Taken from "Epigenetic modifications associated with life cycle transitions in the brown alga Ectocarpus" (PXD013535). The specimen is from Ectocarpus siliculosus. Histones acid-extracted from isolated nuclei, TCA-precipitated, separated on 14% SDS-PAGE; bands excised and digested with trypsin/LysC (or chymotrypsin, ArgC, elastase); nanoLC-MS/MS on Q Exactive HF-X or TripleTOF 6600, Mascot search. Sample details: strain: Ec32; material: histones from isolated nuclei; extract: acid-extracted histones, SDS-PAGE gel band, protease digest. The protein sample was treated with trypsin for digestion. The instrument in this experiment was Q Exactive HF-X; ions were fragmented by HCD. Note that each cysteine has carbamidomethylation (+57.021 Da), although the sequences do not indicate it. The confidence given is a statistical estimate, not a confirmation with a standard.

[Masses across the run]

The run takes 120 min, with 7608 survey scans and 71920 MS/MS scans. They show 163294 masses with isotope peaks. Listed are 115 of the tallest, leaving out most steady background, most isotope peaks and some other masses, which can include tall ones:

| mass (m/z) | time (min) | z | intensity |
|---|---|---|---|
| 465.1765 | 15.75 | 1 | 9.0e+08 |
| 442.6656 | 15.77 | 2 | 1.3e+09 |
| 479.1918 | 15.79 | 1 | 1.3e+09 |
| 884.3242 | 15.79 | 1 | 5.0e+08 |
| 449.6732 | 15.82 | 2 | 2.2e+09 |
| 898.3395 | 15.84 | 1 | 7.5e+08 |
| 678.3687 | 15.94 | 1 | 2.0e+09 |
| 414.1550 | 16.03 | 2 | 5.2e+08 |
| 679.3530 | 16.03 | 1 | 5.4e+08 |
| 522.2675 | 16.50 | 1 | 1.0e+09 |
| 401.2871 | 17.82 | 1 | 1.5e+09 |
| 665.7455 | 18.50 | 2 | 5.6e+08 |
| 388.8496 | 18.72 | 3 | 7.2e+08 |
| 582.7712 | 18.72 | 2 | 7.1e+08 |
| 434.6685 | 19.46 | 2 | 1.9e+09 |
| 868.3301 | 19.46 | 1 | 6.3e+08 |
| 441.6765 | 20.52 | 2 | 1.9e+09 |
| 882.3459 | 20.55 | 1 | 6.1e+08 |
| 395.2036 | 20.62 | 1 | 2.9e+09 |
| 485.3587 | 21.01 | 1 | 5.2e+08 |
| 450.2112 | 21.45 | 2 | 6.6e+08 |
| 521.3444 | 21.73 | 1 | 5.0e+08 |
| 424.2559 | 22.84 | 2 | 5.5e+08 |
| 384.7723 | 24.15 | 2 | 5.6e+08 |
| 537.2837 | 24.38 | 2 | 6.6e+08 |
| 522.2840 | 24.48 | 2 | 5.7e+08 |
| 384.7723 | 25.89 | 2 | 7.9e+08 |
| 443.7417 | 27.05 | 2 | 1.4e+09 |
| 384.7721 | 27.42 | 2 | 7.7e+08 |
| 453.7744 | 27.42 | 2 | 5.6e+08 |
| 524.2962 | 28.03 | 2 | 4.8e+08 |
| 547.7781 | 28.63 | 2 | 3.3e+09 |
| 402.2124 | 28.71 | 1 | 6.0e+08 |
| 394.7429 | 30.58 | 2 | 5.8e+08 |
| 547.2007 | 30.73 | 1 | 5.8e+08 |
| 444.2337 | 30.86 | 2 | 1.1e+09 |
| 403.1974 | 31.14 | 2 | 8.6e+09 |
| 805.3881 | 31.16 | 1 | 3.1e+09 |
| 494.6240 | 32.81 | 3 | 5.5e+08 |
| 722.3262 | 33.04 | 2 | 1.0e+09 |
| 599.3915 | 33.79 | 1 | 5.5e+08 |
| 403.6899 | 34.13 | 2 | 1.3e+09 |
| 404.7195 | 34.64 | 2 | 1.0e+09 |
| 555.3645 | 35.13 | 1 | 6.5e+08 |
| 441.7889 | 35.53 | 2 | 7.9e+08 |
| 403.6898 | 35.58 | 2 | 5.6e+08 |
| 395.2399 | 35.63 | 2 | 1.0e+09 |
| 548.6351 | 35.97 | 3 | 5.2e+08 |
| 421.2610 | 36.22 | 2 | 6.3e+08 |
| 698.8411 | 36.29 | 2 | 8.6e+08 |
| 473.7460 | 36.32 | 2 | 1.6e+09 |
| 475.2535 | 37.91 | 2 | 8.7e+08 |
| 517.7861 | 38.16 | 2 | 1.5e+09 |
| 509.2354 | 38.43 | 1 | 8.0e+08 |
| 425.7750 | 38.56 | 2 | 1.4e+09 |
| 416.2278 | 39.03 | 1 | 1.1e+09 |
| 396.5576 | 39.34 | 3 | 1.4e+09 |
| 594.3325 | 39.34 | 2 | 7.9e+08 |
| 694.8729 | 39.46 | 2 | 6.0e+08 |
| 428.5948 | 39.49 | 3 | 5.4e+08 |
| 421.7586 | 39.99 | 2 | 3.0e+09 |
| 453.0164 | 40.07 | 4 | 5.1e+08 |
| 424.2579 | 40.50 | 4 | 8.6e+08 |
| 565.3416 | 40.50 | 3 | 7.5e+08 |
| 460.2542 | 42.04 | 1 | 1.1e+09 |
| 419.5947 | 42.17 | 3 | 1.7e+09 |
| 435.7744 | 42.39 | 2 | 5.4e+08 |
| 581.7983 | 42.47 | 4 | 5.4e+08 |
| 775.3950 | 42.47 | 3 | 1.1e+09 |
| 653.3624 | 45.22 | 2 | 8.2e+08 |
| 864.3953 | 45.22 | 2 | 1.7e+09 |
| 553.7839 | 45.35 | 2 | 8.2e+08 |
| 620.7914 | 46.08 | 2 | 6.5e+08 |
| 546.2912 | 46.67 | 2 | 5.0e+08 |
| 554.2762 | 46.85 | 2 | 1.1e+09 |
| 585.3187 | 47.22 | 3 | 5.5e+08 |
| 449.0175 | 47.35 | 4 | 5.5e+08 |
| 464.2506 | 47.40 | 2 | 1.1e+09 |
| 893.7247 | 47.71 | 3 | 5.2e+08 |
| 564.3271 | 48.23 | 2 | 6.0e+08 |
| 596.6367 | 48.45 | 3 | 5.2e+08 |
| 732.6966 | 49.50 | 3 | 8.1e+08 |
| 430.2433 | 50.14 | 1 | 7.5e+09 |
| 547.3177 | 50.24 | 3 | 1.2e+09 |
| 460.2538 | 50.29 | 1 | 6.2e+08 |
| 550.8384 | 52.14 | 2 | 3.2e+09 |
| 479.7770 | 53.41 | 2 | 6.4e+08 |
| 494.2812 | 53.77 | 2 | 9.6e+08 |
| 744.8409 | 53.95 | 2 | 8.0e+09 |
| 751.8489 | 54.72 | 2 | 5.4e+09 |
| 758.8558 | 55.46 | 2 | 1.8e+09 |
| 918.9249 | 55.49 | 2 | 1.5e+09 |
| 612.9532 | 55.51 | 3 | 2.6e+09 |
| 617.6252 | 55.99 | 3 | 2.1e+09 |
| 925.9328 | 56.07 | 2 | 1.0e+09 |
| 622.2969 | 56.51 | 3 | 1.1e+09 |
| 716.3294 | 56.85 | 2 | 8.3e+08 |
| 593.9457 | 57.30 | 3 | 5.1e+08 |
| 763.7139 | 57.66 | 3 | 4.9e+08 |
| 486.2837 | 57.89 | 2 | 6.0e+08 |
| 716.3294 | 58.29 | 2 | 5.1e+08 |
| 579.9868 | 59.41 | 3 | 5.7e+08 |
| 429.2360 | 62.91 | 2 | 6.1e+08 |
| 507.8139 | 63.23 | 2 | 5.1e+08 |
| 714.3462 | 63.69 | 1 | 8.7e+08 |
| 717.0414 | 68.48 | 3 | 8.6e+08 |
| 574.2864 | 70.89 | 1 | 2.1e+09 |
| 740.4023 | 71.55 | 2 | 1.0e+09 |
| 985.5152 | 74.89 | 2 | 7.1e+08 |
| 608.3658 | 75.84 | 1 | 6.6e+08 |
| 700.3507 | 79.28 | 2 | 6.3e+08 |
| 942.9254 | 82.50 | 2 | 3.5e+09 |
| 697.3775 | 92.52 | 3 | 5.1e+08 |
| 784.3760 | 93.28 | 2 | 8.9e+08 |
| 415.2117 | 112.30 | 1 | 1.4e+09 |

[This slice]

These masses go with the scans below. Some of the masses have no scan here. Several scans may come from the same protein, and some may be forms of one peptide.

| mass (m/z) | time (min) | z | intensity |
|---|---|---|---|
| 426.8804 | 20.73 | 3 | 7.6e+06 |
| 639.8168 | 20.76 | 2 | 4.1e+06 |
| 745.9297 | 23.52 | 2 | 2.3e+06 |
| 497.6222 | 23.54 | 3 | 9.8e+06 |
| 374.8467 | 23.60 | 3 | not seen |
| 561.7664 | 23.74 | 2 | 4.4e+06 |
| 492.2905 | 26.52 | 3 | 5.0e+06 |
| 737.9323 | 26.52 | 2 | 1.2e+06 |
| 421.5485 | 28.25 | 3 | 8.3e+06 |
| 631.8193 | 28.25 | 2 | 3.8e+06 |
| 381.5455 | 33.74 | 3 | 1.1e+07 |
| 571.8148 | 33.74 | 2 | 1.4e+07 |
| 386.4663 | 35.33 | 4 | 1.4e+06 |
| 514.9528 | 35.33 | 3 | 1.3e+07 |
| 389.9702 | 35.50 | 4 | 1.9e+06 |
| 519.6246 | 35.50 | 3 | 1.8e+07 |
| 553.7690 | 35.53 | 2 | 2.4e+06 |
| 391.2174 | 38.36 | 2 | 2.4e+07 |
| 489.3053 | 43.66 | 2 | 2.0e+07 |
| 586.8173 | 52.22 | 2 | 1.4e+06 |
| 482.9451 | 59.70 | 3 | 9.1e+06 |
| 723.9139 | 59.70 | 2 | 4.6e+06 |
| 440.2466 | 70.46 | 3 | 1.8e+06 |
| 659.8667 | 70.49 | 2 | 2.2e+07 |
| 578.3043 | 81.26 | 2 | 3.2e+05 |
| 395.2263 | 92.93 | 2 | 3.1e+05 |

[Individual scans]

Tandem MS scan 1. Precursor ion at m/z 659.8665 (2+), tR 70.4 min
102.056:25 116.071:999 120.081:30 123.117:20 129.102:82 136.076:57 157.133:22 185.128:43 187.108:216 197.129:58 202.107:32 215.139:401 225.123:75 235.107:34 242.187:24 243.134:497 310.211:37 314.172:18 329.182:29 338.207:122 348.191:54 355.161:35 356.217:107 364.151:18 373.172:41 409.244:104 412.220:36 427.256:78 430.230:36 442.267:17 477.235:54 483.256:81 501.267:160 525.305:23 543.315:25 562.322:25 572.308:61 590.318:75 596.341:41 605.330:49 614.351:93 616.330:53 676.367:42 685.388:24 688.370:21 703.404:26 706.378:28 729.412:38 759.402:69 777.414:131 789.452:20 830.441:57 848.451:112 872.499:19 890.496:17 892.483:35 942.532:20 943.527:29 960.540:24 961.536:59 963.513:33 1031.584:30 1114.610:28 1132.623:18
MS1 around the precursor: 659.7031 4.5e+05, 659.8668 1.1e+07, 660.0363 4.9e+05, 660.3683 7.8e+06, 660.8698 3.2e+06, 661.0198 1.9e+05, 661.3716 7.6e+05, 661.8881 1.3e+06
ID: ELIAYLKEATAP
Certainty: high, 99%
Competing matches: -
Protein: Cytochrome c (CYC, D7FT78)
Peak identities:
- 102.056: a1
- 116.071: y1
- 136.076: imm(Y)
- 157.133: int. IA-CO
- 185.128: int. IA
- 187.108: y2
- 215.139: a2
- 225.123: b2-H2O
- 235.107: int. AY
- 242.187: int. LK
- 243.134: b2
- 329.182: int. KEA
- 338.207: b3-H2O
- 348.191: int. IAY
- 356.217: b3
- 373.172: int. EATA
- 409.244: b4-H2O
- 427.256: b4
- 430.230: int. KEAT
- 442.267: int. LKEA
- 562.322: a5
- 572.308: b5-H2O
- 590.318: b5
- 616.330: y6
- 685.388: b6-H2O
- 703.404: b6
- 729.412: y7
- 892.483: y8
- 942.532: b8-H2O
- 960.540: b8
- 963.513: y9
- 1031.584: b9
- 1114.610: b10-H2O
- 1132.623: b10

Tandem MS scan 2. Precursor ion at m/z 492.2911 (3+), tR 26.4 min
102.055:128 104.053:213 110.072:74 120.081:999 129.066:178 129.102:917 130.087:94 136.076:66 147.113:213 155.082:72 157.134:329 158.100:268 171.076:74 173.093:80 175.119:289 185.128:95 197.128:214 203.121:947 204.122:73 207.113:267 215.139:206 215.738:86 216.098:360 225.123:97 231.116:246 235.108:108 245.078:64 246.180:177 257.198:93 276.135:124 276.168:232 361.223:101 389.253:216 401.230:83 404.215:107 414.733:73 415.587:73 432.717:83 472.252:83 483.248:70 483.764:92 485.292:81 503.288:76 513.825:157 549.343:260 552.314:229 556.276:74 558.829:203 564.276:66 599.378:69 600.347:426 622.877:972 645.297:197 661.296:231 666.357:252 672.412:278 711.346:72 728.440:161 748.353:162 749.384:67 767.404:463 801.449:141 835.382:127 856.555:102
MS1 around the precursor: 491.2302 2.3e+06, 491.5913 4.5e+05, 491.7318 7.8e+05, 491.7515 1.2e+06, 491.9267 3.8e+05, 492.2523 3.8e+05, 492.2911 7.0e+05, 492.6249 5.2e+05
ID: MVFAGIKKPAERK
Certainty: high, 99%
Competing matches: -
Protein: Cytochrome c (CYC, D7FT78)
Peak identities:
- 102.055: imm(E)
- 104.053: imm(M)
- 120.081: imm(F)
- 129.102: y1-H2O
- 130.087: y1-NH3
- 147.113: y1
- 203.121: a2
- 231.116: b2
- 276.135: int. FAG
- 415.587: y11+++
- 513.825: y9++
- 549.343: y10++
- 600.347: y5
- 622.877: y11++
- 672.412: y12++
- 728.440: y6
Apparently also in the isolation window: TNTNYITR (2+, m/z 491.75): y1 175.119, b2 216.098, y2 276.168, y3 389.253, y4 552.314, y5 666.357, y6 767.404

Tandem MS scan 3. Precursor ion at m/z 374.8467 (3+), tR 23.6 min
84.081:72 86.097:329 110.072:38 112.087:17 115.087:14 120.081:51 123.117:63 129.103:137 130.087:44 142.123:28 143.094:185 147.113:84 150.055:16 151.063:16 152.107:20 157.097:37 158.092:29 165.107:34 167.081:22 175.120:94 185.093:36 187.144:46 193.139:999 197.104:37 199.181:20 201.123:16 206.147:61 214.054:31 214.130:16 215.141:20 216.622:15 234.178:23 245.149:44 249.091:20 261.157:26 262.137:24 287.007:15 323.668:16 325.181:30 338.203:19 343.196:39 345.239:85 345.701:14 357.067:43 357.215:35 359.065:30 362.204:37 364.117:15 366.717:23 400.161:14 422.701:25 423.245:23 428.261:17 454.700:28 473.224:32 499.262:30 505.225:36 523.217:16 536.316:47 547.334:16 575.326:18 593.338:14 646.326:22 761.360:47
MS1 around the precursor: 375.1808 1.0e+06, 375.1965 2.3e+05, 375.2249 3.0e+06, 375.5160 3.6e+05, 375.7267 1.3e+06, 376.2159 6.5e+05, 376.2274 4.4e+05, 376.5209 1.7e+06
ID: LTM(+15.99)DFHTNK
Certainty: high, 99%
Competing matches: -
Protein: 40S ribosomal protein S17 (Esi_0035_0049, D7FYT5)
Peak identities:
- 84.081: imm(K-NH3)
- 86.097: imm(L/I)
- 110.072: imm(H)
- 120.081: imm(F)
- 129.103: y1-H2O
- 130.087: y1-NH3
- 147.113: y1
- 187.144: a2
- 215.141: b2
- 261.157: y2
- 323.668: y5++
- 362.204: y3
- 364.117: int. TM(+15.99)D
- 400.161: int. DFH
- 422.701: y7-CH4SO++
- 454.700: y7++
- 473.224: y8-CH4SO++
- 499.262: y4
- 505.225: y8++
- 646.326: y5
- 761.360: y6

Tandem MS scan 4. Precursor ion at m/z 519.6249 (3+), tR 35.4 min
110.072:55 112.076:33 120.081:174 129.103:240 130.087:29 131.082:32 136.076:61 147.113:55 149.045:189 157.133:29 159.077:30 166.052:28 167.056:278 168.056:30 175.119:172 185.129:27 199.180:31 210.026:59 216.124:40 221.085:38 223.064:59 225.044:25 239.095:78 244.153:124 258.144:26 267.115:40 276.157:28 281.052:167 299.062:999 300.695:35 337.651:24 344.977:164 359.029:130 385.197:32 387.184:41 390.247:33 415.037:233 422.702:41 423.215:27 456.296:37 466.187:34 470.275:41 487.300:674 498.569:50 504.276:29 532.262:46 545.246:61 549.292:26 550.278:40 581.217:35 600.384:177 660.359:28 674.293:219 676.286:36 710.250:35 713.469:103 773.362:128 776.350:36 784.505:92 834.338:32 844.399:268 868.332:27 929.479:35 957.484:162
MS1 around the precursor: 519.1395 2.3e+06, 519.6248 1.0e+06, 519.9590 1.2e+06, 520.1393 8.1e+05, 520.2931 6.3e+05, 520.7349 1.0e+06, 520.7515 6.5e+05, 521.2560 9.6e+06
ID: R(+14.02)VCDEVAIIPSKR
Certainty: high, 99%
Competing matches: -
Protein: 40S ribosomal protein S17 (Esi_0035_0049, D7FYT5)
Peak identities:
- 175.119: y1
- 244.153: y4++
- 300.695: y5++
- 337.651: b5++
- 387.184: b6++
- 390.247: y3
- 422.702: b7++
- 470.275: y4-NH3
- 487.300: y4
- 545.246: b4
- 600.384: y5
- 674.293: b5
- 713.469: y6
- 773.362: b6
- 784.505: y7
- 844.399: b7
- 957.484: b8

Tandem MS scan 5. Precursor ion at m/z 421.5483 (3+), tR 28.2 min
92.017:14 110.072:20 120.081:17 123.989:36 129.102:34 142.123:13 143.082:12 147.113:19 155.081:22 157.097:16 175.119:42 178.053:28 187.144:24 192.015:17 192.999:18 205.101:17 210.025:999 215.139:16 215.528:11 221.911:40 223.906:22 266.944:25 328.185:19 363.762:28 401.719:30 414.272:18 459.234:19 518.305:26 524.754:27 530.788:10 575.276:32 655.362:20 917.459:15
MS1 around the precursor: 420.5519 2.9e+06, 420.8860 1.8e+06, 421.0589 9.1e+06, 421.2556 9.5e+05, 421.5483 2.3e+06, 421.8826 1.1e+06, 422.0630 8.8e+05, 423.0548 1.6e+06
Compared with scan 3, this peptide measures about 140.10 Da heavier. Shared peaks include that scan's b2. Moved by the same mass, divided by the ion's charge: scan 3's y7++ to 524.754 (y8++ here), y8++ to 575.276 (y9++ here).
ID: LTMDFHTNKR
Certainty: high, 99%
Competing matches: -
Protein: 40S ribosomal protein S17 (Esi_0035_0049, D7FYT5)
Peak identities:
- 110.072: imm(H)
- 120.081: imm(F)
- 175.119: y1
- 187.144: a2
- 215.139: b2
- 328.185: y5++
- 401.719: y6++
- 459.234: y7++
- 518.305: y4
- 524.754: y8++
- 575.276: y9++
- 655.362: y5
- 917.459: y7

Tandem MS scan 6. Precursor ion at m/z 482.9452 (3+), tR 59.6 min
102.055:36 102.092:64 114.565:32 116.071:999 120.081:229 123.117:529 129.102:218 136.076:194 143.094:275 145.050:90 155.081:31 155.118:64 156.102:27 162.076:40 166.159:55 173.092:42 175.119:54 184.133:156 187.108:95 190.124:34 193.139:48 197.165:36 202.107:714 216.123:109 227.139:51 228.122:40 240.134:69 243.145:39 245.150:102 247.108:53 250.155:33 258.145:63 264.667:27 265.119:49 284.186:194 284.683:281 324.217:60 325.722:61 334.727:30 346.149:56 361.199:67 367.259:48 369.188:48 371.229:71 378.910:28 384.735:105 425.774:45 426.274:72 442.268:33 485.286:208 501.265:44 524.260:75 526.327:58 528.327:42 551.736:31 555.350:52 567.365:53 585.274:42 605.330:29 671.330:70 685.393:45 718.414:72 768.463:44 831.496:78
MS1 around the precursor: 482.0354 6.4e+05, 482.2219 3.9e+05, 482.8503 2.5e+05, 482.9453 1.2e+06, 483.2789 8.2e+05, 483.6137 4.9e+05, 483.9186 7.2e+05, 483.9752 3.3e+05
Compared with scan 1, this peptide measures about 128.10 Da heavier. Recurring here: that scan's y1 and y2. Shifted by that mass: scan 1's b2 to 371.229 (b3 here), b4 to 555.350 (b5 here), b5 to 718.414 (b6 here), b6 to 831.496 (b7 here).
ID: KELIAYLKEATAP
Certainty: high, 99%
Competing matches: -
Protein: Cytochrome c (CYC, D7FT78)
Peak identities:
- 102.055: imm(E)
- 116.071: y1
- 136.076: imm(Y)
- 187.108: y2
- 240.134: b2-H2O
- 258.145: b2
- 371.229: b3
- 442.268: int. LKEA
- 555.350: b5
- 718.414: b6
- 831.496: b7

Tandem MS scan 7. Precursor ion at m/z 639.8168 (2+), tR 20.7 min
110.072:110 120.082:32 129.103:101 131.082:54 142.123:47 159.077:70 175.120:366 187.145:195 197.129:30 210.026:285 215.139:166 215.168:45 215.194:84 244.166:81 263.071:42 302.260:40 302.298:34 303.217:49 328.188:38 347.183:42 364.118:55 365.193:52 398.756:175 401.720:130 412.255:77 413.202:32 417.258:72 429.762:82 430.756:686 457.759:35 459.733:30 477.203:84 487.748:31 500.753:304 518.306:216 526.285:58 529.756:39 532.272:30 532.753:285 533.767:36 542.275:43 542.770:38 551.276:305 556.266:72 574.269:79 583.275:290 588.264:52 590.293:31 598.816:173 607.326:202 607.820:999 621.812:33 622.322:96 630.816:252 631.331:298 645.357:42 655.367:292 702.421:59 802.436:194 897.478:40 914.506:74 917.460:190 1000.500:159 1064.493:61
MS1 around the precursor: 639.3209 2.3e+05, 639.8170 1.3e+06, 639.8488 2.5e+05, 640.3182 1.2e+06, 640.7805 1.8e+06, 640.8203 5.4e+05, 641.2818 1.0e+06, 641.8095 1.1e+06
Compared with scan 5, this peptide measures about 16.00 Da heavier. The peaks in common include that scan's b2, y1, y4, y5, y5++, y6++ and y7. Moved by the same mass, divided by the ion's charge: scan 5's y8++ to 532.753, y9++ to 583.275.
ID: LTM(+15.99)DFHTNKR
Certainty: high, 99%
Competing matches: -
Protein: 40S ribosomal protein S17 (Esi_0035_0049, D7FYT5)
Peak identities:
- 110.072: imm(H)
- 120.082: imm(F)
- 175.120: y1
- 187.145: a2
- 197.129: b2-H2O
- 215.139: b2
- 303.217: y2
- 328.188: y5++
- 364.118: int. TM(+15.99)D
- 401.720: y6++
- 413.202: b4-CH4SO
- 417.258: y3
- 477.203: b4
- 500.753: y8-CH4SO++
- 518.306: y4
- 532.753: y8++
- 551.276: y9-CH4SO++
- 574.269: y9-H2O++
- 583.275: y9++
- 607.820: parent-CH4SO++
- 630.816: parent-H2O++
- 655.367: y5
- 802.436: y6
- 917.460: y7
- 1000.500: y8-CH4SO
- 1064.493: y8

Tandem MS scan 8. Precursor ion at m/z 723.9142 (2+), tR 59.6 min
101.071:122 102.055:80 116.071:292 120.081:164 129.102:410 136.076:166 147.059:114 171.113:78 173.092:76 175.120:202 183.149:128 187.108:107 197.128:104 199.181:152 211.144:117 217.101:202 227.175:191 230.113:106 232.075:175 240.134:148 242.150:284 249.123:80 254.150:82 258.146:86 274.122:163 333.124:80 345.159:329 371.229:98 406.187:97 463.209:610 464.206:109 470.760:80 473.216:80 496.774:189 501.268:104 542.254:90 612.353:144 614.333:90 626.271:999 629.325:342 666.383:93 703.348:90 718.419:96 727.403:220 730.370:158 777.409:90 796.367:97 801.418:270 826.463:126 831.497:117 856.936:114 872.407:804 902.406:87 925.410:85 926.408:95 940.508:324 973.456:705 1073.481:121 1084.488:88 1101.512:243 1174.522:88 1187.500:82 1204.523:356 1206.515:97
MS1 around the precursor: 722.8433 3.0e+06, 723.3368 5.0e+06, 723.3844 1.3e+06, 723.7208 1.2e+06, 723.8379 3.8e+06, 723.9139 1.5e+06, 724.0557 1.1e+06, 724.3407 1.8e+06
The same neutral mass as scan 6, in a different charge state and at about the same time. Shared peaks include scan 6's b2, b3, b6, b7, y1 and y2.
ID: KELIAYLKEATAP
Certainty: fairly high, 90%
Competing matches: -
Protein: Cytochrome c (CYC, D7FT78)
Peak identities:
- 102.055: imm(E)
- 116.071: y1
- 136.076: imm(Y)
- 187.108: y2
- 240.134: b2-H2O
- 258.146: b2
- 371.229: b3
- 666.383: b12++
- 718.419: b6
- 831.497: b7

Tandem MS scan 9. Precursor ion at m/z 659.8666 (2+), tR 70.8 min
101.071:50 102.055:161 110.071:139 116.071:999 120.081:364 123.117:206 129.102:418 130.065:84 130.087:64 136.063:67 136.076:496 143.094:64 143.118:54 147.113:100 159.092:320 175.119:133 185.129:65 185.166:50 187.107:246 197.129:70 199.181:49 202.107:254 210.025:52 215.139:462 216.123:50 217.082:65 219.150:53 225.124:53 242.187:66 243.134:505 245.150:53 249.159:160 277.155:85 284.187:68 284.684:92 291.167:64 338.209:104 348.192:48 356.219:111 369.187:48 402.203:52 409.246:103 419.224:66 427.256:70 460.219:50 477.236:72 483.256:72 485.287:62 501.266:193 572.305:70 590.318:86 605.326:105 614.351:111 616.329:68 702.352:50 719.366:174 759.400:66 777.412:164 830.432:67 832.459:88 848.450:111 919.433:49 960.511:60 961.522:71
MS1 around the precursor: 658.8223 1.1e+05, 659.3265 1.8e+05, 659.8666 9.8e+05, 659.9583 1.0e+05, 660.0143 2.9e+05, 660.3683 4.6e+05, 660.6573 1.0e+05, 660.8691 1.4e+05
Same precursor as scan 1 and at about the same time. The peaks in common include that scan's b2, b3, b4, b5, y1, y2 and y6.
ID: ELIAYLKEATAP
Certainty: high, 99%
Competing matches: -
Protein: Cytochrome c (CYC, D7FT78)
Peak identities:
- 102.055: a1
- 116.071: y1
- 136.076: imm(Y)
- 185.129: int. IA
- 187.107: y2
- 215.139: a2
- 225.124: b2-H2O
- 242.187: int. LK
- 243.134: b2
- 249.159: int. YL-CO
- 277.155: int. YL
- 338.209: b3-H2O
- 348.192: int. IAY
- 356.219: b3
- 409.246: b4-H2O
- 427.256: b4
- 572.305: b5-H2O
- 590.318: b5
- 616.329: y6

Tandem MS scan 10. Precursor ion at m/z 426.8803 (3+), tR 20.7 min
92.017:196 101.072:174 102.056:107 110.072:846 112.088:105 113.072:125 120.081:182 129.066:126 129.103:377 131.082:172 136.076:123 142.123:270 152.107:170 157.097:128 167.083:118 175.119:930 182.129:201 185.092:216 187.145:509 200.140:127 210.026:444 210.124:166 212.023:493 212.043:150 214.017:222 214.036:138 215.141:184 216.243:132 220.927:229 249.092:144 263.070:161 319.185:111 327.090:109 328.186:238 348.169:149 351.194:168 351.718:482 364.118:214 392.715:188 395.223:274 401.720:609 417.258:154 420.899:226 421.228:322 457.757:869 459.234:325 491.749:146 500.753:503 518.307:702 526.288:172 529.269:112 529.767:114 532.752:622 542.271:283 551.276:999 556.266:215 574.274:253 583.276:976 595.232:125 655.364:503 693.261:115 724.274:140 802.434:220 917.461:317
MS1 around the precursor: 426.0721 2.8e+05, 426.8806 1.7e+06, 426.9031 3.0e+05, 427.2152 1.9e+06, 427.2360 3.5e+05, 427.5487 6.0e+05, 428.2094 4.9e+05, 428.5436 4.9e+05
The same neutral mass as scan 7, in a different charge state and at about the same time. The peaks in common include scan 7's y4, y5, y5++, y6, y6++, y7, y8++ and y9++.
ID: LTM(+15.99)DFHTNKR
Certainty: high, 99%
Competing matches: -
Protein: 40S ribosomal protein S17 (Esi_0035_0049, D7FYT5)
Peak identities:
- 110.072: imm(H)
- 112.088: imm(R-NH3)
- 120.081: imm(F)
- 175.119: y1
- 187.145: a2
- 215.141: b2
- 249.092: int. TM(+15.99)
- 263.070: int. M(+15.99)D
- 328.186: y5++
- 364.118: int. TM(+15.99)D
- 392.715: y6-H2O++
- 401.720: y6++
- 417.258: y3
- 459.234: y7++
- 500.753: y8-CH4SO++
- 518.307: y4
- 532.752: y8++
- 551.276: y9-CH4SO++
- 574.274: y9-H2O++
- 583.276: y9++
- 655.364: y5
- 802.434: y6
- 917.461: y7

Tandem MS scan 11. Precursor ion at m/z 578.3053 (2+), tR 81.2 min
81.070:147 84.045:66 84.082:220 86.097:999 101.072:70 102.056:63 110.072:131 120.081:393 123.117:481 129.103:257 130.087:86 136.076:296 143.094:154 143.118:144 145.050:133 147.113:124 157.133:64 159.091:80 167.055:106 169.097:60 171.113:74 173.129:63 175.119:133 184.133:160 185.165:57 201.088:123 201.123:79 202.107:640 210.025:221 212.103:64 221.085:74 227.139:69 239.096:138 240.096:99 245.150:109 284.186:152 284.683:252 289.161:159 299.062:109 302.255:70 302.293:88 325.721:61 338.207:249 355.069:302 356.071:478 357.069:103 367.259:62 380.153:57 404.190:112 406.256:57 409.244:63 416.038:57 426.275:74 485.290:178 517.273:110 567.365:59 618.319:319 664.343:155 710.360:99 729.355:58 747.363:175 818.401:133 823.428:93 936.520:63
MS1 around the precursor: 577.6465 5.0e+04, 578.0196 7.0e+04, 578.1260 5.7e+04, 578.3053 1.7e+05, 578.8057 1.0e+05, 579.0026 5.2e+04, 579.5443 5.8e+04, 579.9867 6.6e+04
ID: (-17.03)-QLLAETLDGGR
Certainty: high, 99%
Competing matches: -
Protein: Cyclic nucleotide-binding protein (Esi_0113_0038, D8LD37)
Peak identities:
- 84.045: a1
- 86.097: imm(L/I)
- 101.072: imm(Q)
- 102.056: imm(E)
- 175.119: y1
- 289.161: y3
- 338.207: b3
- 404.190: y4
- 409.244: b4
- 517.273: y5
- 618.319: y6
- 729.355: y7-H2O
- 747.363: y7
- 818.401: y8

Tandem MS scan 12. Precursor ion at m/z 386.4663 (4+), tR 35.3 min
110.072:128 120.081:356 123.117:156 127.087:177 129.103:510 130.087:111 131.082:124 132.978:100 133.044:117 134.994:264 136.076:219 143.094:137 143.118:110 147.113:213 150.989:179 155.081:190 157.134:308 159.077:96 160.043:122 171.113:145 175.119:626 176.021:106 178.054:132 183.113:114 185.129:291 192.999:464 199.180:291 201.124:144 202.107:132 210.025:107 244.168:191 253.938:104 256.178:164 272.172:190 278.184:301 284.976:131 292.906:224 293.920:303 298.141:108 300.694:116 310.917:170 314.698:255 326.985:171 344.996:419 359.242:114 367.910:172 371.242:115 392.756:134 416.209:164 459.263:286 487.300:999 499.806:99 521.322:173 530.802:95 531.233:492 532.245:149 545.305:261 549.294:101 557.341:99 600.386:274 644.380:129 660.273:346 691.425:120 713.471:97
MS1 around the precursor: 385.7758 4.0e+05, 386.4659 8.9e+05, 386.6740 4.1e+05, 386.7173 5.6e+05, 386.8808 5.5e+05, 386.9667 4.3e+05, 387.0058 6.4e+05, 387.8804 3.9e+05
Relative to scan 4, the neutral mass is about 14.02 Da lighter. Shared peaks include scan 4's y1, y4, y5, y5++ and y6. Moved by the same mass: that scan's b4 to 531.233, b5 to 660.273.
ID: RVCDEVAIIPSKR
Certainty: high, 99%
Competing matches: -
Protein: 40S ribosomal protein S17 (Esi_0035_0049, D7FYT5)
Peak identities:
- 133.044: imm(C(cam))
- 175.119: y1
- 256.178: b2
- 300.694: y5++
- 392.756: y7++
- 416.209: b3
- 487.300: y4
- 531.233: b4
- 600.386: y5
- 660.273: b5
- 713.471: y6

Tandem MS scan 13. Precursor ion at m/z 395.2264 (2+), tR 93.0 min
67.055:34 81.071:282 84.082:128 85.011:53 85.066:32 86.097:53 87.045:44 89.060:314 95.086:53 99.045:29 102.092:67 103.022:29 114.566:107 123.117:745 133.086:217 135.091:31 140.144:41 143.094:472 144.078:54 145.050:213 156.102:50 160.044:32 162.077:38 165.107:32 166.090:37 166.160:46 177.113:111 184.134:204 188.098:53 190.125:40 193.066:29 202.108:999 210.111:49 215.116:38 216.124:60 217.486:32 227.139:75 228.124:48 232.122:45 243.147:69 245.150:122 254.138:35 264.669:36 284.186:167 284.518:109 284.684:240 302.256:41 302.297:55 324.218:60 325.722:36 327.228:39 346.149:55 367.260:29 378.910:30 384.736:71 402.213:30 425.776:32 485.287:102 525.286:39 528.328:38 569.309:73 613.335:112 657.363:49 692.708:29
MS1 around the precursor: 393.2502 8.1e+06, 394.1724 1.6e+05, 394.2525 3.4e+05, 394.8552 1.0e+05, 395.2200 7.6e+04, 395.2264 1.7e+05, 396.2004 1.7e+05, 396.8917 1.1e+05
ID: not identified

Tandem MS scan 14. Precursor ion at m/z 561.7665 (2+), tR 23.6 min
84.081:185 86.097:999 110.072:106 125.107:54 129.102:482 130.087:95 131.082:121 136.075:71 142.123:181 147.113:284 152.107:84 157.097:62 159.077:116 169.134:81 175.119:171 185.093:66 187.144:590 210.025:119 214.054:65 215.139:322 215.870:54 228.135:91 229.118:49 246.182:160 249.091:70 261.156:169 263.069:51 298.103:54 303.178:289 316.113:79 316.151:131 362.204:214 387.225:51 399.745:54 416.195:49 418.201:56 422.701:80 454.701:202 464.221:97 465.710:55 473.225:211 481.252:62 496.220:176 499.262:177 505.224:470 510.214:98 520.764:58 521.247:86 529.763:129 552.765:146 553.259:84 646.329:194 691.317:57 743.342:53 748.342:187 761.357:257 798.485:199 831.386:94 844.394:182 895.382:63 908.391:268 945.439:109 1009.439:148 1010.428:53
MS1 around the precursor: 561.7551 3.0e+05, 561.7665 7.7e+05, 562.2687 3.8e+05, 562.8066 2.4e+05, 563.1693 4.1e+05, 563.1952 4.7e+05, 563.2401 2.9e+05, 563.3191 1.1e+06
The same neutral mass as scan 3, in a different charge state and at about the same time. Recurring here: scan 3's y1, y2, y3, y4, y5, y6, y7++ and y8++.
ID: LTM(+15.99)DFHTNK
Certainty: high, 99%
Competing matches: -
Protein: 40S ribosomal protein S17 (Esi_0035_0049, D7FYT5)
Peak identities:
- 84.081: imm(K-NH3)
- 86.097: imm(L/I)
- 110.072: imm(H)
- 129.102: y1-H2O
- 130.087: y1-NH3
- 147.113: y1
- 187.144: a2
- 215.139: b2
- 249.091: int. TM(+15.99)
- 261.156: y2
- 263.069: int. M(+15.99)D
- 362.204: y3
- 422.701: y7-CH4SO++
- 454.701: y7++
- 473.225: y8-CH4SO++
- 481.252: y4-H2O
- 496.220: y8-H2O++
- 499.262: y4
- 505.224: y8++
- 529.763: parent-CH4SO++
- 552.765: parent-H2O++
- 646.329: y5
- 743.342: y6-H2O
- 761.357: y6
- 844.394: y7-CH4SO
- 908.391: y7
- 945.439: y8-CH4SO
- 1009.439: y8

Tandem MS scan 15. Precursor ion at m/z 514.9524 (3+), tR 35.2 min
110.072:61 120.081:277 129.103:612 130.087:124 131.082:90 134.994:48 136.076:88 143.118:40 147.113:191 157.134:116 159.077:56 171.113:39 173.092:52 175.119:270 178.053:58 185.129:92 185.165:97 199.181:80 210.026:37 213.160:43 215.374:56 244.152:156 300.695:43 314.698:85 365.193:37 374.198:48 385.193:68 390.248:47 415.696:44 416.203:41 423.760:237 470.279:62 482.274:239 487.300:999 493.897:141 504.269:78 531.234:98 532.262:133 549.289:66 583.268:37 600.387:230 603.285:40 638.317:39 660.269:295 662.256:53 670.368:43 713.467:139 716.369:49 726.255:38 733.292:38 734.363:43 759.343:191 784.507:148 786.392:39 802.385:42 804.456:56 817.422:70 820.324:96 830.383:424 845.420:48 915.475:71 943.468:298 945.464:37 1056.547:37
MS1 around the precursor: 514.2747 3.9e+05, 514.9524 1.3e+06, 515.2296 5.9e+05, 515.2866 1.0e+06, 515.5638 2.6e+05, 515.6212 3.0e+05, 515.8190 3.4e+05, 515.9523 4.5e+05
Same neutral mass as scan 12, in a different charge state and at about the same time. The peaks in common include that scan's b3, b4, b5, y1, y4, y5, y5++ and y6.
ID: RVCDEVAIIPSKR
Certainty: high, 99%
Competing matches: -
Protein: 40S ribosomal protein S17 (Esi_0035_0049, D7FYT5)
Peak identities:
- 143.118: int. VA-CO
- 157.134: int. AI-CO
- 171.113: int. VA
- 175.119: y1
- 185.129: int. AI
- 244.152: y4++
- 300.695: y5++
- 390.248: y3
- 415.696: b7++
- 416.203: b3
- 470.279: y4-NH3
- 487.300: y4
- 531.234: b4
- 600.387: y5
- 660.269: b5
- 713.467: y6
- 759.343: b6
- 784.507: y7
- 802.385: a7
- 830.383: b7
- 915.475: a8
- 943.468: b8
- 1056.547: b9

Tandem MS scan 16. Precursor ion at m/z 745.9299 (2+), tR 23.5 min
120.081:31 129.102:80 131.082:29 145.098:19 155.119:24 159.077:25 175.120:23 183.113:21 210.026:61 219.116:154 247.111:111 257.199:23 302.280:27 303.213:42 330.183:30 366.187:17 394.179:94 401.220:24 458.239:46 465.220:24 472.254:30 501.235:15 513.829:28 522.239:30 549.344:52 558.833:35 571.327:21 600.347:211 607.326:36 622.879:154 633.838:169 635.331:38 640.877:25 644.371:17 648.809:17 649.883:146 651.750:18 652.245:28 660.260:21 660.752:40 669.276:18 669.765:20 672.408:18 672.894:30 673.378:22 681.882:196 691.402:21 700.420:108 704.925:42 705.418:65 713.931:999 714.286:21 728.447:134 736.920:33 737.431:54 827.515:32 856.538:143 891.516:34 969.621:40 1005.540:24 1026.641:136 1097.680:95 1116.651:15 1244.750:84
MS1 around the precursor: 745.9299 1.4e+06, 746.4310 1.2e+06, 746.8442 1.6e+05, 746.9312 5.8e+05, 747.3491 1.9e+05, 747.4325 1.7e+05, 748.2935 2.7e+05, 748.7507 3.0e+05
Against scan 2, the neutral mass is about 15.99 Da heavier. Recurring here: scan 2's y5, y6, y9++, y10++, y11++ and y12++. Shifted by that mass: scan 2's b2 to 247.111.
ID: M(+15.99)VFAGIKKPAERK
Certainty: high, 99%
Competing matches: -
Protein: Cytochrome c (CYC, D7FT78)
Peak identities:
- 120.081: imm(F)
- 129.102: y1-H2O
- 183.113: b2-CH4SO
- 219.116: a2
- 247.111: b2
- 303.213: y2
- 330.183: b3-CH4SO
- 366.187: a3
- 394.179: b3
- 401.220: b4-CH4SO
- 458.239: b5-CH4SO
- 465.220: b4
- 513.829: y9++
- 522.239: b5
- 549.344: y10++
- 571.327: b6-CH4SO
- 600.347: y5
- 607.326: a6
- 622.879: y11++
- 635.331: b6
- 672.408: y12++
- 713.931: parent-CH4SO++
- 728.447: y6
- 736.920: parent-H2O++
- 827.515: b8-CH4SO
- 856.538: y7
- 891.516: b8
- 969.621: y8
- 1026.641: y9
- 1097.680: y10
- 1244.750: y11

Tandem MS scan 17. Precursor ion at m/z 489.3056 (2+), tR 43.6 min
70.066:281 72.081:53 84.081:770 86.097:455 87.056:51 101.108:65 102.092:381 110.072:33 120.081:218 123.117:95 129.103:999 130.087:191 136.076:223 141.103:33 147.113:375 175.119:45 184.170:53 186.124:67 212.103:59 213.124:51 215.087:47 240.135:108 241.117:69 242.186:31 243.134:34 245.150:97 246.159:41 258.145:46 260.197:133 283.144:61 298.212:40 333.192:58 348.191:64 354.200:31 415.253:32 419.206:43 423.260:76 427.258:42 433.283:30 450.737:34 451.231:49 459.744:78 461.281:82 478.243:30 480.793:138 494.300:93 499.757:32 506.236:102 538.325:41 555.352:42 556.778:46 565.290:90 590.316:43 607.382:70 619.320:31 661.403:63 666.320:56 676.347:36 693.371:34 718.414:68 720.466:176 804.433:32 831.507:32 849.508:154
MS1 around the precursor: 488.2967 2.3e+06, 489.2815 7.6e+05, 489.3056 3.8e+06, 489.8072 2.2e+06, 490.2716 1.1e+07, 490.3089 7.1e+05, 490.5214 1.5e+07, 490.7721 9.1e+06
Against scan 6, the neutral mass is about 469.22 Da lighter. Shared peaks include scan 6's b2, b5 and b6.
ID: KELIAYLK
Certainty: high, 99%
Competing matches: -
Protein: Cytochrome c (CYC, D7FT78)
Peak identities:
- 84.081: imm(K-NH3)
- 86.097: imm(L/I)
- 101.108: a1
- 129.103: y1-H2O
- 130.087: y1-NH3
- 136.076: imm(Y)
- 147.113: y1
- 240.135: b2-H2O
- 241.117: b2-NH3
- 242.186: y2-H2O
- 258.145: b2
- 260.197: y2
- 298.212: int. LIA
- 348.191: int. IAY
- 354.200: b3-NH3
- 423.260: y3
- 427.258: int. ELIA
- 480.793: parent-NH3++
- 494.300: y4
- 538.325: b5-NH3
- 555.352: b5
- 607.382: y5
- 718.414: b6
- 720.466: y6
- 849.508: y7
Apparently also in the isolation window: RDFSIGKNPNPASIKWK (4+, m/z 490.27): y2 333.192, b3 419.206, b4 506.236, b5 619.320, y5 661.403, b7 804.433

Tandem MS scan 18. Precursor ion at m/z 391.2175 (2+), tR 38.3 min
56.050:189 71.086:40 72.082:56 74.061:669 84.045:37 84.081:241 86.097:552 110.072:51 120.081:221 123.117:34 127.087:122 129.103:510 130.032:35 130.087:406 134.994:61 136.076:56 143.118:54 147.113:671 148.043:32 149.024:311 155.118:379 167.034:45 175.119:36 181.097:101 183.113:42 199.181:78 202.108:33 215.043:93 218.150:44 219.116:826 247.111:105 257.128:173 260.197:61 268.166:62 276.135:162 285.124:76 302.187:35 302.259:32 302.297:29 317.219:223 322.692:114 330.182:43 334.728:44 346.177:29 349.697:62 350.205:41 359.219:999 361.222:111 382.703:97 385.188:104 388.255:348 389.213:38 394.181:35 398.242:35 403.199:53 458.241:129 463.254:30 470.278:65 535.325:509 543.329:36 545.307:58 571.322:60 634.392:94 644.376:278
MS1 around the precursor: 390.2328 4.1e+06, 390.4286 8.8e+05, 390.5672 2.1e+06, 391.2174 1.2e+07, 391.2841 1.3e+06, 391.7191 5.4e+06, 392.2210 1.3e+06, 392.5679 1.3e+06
Compared with scan 16, this peptide measures about 709.42 Da lighter. Recurring here: scan 16's b2 and b3. Shifted by that mass: scan 16's y7 to 147.113 (y1 here), y8 to 260.197 (y2 here), y9 to 317.219 (y3 here), y10 to 388.255 (y4 here), y11 to 535.325 (y5 here).
ID: M(+15.99)VFAGIK
Certainty: high, 99%
Competing matches: -
Protein: Cytochrome c (CYC, D7FT78)
Peak identities:
- 72.082: imm(V)
- 84.081: imm(K-NH3)
- 86.097: imm(L/I)
- 120.081: imm(F)
- 129.103: y1-H2O
- 130.087: y1-NH3
- 147.113: y1
- 183.113: b2-CH4SO
- 219.116: a2
- 247.111: b2
- 260.197: y2
- 268.166: y5++
- 276.135: int. FAG
- 317.219: y3
- 330.182: b3-CH4SO
- 359.219: parent-CH4SO++
- 382.703: parent-NH3++
- 388.255: y4
- 394.181: b3
- 458.241: b5-CH4SO
- 535.325: y5
- 571.322: b6-CH4SO
- 634.392: y6

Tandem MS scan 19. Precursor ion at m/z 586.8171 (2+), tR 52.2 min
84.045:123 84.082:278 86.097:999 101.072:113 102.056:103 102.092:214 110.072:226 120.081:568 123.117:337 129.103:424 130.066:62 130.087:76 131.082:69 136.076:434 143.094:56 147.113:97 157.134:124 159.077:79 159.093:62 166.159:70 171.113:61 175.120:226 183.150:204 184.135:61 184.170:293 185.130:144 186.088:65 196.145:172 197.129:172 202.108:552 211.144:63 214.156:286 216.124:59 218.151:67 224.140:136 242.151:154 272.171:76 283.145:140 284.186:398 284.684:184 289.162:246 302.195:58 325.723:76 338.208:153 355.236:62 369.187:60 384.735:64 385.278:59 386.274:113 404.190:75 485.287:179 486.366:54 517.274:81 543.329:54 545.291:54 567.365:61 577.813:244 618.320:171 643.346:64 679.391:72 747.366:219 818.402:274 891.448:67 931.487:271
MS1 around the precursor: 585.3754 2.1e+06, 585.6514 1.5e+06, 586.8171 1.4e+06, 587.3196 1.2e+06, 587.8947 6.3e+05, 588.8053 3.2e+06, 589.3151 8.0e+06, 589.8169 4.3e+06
Relative to scan 11, the neutral mass is about 17.02 Da heavier. Shared peaks include that scan's y1, y3, y4, y5, y6, y7 and y8. Moved by the same mass: scan 11's b3 to 355.236.
ID: QLLAETLDGGR
Certainty: high, 99%
Competing matches: -
Protein: Cyclic nucleotide-binding protein (Esi_0113_0038, D8LD37)
Peak identities:
- 84.045: imm(E-H2O)
- 86.097: imm(L/I)
- 101.072: a1
- 102.056: imm(E)
- 175.120: y1
- 214.156: a2
- 224.140: b2-H2O
- 242.151: b2
- 289.162: y3
- 338.208: b3-NH3
- 355.236: b3
- 404.190: y4
- 517.274: y5
- 577.813: parent-H2O++
- 618.320: y6
- 747.366: y7
- 818.402: y8
- 931.487: y9

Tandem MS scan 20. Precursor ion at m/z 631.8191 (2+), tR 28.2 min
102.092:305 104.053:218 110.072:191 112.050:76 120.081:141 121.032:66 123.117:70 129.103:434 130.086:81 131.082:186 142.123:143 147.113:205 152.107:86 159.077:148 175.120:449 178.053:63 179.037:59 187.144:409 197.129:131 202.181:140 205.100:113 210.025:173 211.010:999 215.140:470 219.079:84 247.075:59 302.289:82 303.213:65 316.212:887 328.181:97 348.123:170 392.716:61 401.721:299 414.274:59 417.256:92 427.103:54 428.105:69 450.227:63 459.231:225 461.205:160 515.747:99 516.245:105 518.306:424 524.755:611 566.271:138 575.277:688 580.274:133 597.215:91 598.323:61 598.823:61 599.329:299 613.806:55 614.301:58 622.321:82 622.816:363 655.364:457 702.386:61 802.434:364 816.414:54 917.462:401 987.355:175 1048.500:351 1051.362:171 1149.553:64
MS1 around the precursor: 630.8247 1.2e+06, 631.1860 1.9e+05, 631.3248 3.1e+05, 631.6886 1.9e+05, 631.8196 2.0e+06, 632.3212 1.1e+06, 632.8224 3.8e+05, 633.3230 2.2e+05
The same neutral mass as scan 5, at another charge and at about the same time. The peaks in common include scan 5's y1, y4, y5, y6++, y7, y7++, y8++ and y9++.
ID: LTMDFHTNKR
Certainty: high, 99%
Competing matches: -
Protein: 40S ribosomal protein S17 (Esi_0035_0049, D7FYT5)
Peak identities:
- 104.053: imm(M)
- 110.072: imm(H)
- 120.081: imm(F)
- 175.120: y1
- 187.144: a2
- 197.129: b2-H2O
- 215.140: b2
- 219.079: int. MD-CO
- 247.075: int. MD
- 303.213: y2
- 348.123: int. TMD
- 392.716: y6-H2O++
- 401.721: y6++
- 417.256: y3
- 450.227: y7-H2O++
- 459.231: y7++
- 461.205: b4
- 515.747: y8-H2O++
- 516.245: y8-NH3++
- 518.306: y4
- 524.755: y8++
- 566.271: y9-H2O++
- 575.277: y9++
- 622.816: parent-H2O++
- 655.364: y5
- 802.434: y6
- 917.462: y7
- 1048.500: y8
- 1149.553: y9

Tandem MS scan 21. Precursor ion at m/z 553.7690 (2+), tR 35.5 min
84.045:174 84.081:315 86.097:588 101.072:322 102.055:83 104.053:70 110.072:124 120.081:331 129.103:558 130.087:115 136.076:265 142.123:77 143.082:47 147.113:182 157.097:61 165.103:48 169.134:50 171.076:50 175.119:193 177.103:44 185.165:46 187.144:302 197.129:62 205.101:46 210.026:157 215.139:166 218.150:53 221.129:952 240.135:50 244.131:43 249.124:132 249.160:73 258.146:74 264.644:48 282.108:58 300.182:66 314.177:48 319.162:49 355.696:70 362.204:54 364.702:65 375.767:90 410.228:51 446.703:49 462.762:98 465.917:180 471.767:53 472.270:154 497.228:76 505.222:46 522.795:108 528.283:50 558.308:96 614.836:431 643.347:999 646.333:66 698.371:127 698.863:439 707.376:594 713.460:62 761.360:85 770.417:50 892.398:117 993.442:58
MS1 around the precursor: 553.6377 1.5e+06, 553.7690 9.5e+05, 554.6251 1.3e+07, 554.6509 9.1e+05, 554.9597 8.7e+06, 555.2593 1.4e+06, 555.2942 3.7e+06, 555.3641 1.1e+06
Against scan 3, this peptide measures about 15.99 Da lighter. Shared peaks include that scan's b2, y1, y3, y5 and y6. Shifted by that mass, divided by the ion's charge: that scan's y7++ to 446.703, y8++ to 497.228.
ID: LTMDFHTNK
Certainty: high, 99%
Competing matches: -
Protein: 40S ribosomal protein S17 (Esi_0035_0049, D7FYT5)
Peak identities:
- 84.081: imm(K-NH3)
- 86.097: imm(L/I)
- 104.053: imm(M)
- 110.072: imm(H)
- 120.081: imm(F)
- 129.103: y1-H2O
- 130.087: y1-NH3
- 147.113: y1
- 187.144: a2
- 197.129: b2-H2O
- 215.139: b2
- 244.131: y2-NH3
- 362.204: y3
- 446.703: y7++
- 497.228: y8++
- 646.333: y5
- 761.360: y6
- 892.398: y7
- 993.442: y8

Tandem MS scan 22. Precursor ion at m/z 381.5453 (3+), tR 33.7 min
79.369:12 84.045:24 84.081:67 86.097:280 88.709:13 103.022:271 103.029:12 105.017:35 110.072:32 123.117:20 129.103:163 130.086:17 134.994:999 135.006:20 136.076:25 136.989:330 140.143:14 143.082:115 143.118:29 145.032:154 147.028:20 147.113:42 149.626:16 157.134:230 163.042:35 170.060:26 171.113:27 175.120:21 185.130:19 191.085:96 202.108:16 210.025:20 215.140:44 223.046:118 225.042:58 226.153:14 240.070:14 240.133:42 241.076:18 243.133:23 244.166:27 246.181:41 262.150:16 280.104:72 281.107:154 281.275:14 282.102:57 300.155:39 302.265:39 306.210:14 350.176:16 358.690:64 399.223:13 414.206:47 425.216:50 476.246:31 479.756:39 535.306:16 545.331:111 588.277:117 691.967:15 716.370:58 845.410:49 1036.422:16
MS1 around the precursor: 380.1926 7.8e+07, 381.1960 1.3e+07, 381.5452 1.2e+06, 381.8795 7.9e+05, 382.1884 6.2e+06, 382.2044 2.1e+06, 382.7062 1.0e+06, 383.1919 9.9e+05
ID: AIIEKYYSR
Certainty: high, 99%
Competing matches: -
Protein: 40S ribosomal protein S17 (Esi_0035_0049, D7FYT5)
Peak identities:
- 84.045: imm(E-H2O)
- 84.081: imm(K-NH3)
- 86.097: imm(L/I)
- 136.076: imm(Y)
- 157.134: a2
- 175.120: y1
- 185.130: b2
- 262.150: y2
- 350.176: y5-NH3++
- 358.690: y5++
- 414.206: y6-H2O++
- 425.216: y3
- 476.246: b8-NH3++
- 479.756: y7++
- 588.277: y4
- 716.370: y5
- 845.410: y6

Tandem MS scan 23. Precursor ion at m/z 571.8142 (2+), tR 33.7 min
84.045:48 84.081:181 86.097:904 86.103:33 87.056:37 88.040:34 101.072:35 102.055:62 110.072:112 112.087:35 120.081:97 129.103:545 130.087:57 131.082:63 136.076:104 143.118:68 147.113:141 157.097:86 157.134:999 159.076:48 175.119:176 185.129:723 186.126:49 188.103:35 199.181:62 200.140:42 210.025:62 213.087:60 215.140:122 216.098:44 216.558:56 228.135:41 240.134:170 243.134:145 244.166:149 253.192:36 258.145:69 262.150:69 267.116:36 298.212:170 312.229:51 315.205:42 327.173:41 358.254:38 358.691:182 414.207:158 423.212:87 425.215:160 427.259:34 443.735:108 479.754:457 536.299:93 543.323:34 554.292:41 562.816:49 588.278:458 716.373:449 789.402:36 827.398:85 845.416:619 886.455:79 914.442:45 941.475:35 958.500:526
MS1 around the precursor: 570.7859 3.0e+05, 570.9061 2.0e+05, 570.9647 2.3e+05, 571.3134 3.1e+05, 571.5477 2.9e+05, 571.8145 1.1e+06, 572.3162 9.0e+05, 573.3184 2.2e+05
The same neutral mass as scan 22, at another charge and at about the same time. The peaks in common include that scan's y1, y2, y3, y4, y5, y5++, y6 and y7++.
ID: AIIEKYYSR
Certainty: high, 99%
Competing matches: -
Protein: 40S ribosomal protein S17 (Esi_0035_0049, D7FYT5)
Peak identities:
- 84.045: imm(E-H2O)
- 84.081: imm(K-NH3)
- 86.097: imm(L/I)
- 102.055: imm(E)
- 112.087: imm(R-NH3)
- 136.076: imm(Y)
- 157.134: a2
- 175.119: y1
- 185.129: b2
- 215.140: int. IE-CO
- 240.134: int. EK-H2O
- 243.134: int. IE
- 258.145: int. EK
- 262.150: y2
- 298.212: b3
- 358.691: y5++
- 414.207: y6-H2O++
- 423.212: y6++
- 425.215: y3
- 427.259: b4
- 479.754: y7++
- 536.299: y8++
- 588.278: y4
- 716.373: y5
- 827.398: y6-H2O
- 845.416: y6
- 941.475: y7-NH3
- 958.500: y7

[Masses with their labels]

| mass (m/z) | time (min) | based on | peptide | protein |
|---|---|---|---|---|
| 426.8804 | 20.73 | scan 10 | LTM(+15.99)DFHTNKR | 40S ribosomal protein S17 (D7FYT5) |
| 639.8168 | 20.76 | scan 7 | LTM(+15.99)DFHTNKR | 40S ribosomal protein S17 (D7FYT5) |
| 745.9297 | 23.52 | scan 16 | M(+15.99)VFAGIKKPAERK | CYC |
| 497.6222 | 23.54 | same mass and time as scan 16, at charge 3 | M(+15.99)VFAGIKKPAERK | CYC |
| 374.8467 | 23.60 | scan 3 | LTM(+15.99)DFHTNK | 40S ribosomal protein S17 (D7FYT5) |
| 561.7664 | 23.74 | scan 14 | LTM(+15.99)DFHTNK | 40S ribosomal protein S17 (D7FYT5) |
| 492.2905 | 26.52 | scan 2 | MVFAGIKKPAERK | CYC |
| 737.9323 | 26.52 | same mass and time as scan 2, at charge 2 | MVFAGIKKPAERK | CYC |
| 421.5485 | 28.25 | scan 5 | LTMDFHTNKR | 40S ribosomal protein S17 (D7FYT5) |
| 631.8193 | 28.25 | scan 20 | LTMDFHTNKR | 40S ribosomal protein S17 (D7FYT5) |
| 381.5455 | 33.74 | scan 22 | AIIEKYYSR | 40S ribosomal protein S17 (D7FYT5) |
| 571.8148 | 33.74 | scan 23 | AIIEKYYSR | 40S ribosomal protein S17 (D7FYT5) |
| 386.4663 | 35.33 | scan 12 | RVCDEVAIIPSKR | 40S ribosomal protein S17 (D7FYT5) |
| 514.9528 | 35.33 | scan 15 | RVCDEVAIIPSKR | 40S ribosomal protein S17 (D7FYT5) |
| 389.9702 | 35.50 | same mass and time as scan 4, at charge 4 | R(+14.02)VCDEVAIIPSKR | 40S ribosomal protein S17 (D7FYT5) |
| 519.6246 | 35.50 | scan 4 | R(+14.02)VCDEVAIIPSKR | 40S ribosomal protein S17 (D7FYT5) |
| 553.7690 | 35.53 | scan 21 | LTMDFHTNK | 40S ribosomal protein S17 (D7FYT5) |
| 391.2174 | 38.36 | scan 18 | M(+15.99)VFAGIK | CYC |
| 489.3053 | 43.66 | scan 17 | KELIAYLK | CYC |
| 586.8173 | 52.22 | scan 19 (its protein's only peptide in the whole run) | QLLAETLDGGR | Cyclic nucleotide-binding protein (D8LD37) (rests on one peptide) |
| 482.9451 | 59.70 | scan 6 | KELIAYLKEATAP | CYC |
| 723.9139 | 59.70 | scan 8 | KELIAYLKEATAP | CYC |
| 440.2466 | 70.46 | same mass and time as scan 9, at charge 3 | ELIAYLKEATAP | CYC |
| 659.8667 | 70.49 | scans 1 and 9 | ELIAYLKEATAP | CYC |
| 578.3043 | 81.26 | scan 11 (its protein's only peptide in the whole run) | (-17.03)-QLLAETLDGGR | Cyclic nucleotide-binding protein (D8LD37) (rests on one peptide) |
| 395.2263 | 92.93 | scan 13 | unknown | - |

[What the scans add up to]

- Scans 1, 2, 6, 8, 9, 16, 17 and 18: 5 peptides of Cytochrome c (CYC, D7FT78). These scans cover residues 80-104 of its 104 residues.
- Scans 3, 4, 5, 7, 10, 12, 14, 15, 20, 21, 22 and 23: 4 peptides of 40S ribosomal protein S17 (Esi_0035_0049, D7FYT5). These scans cover residues 14-44 of its 125 residues.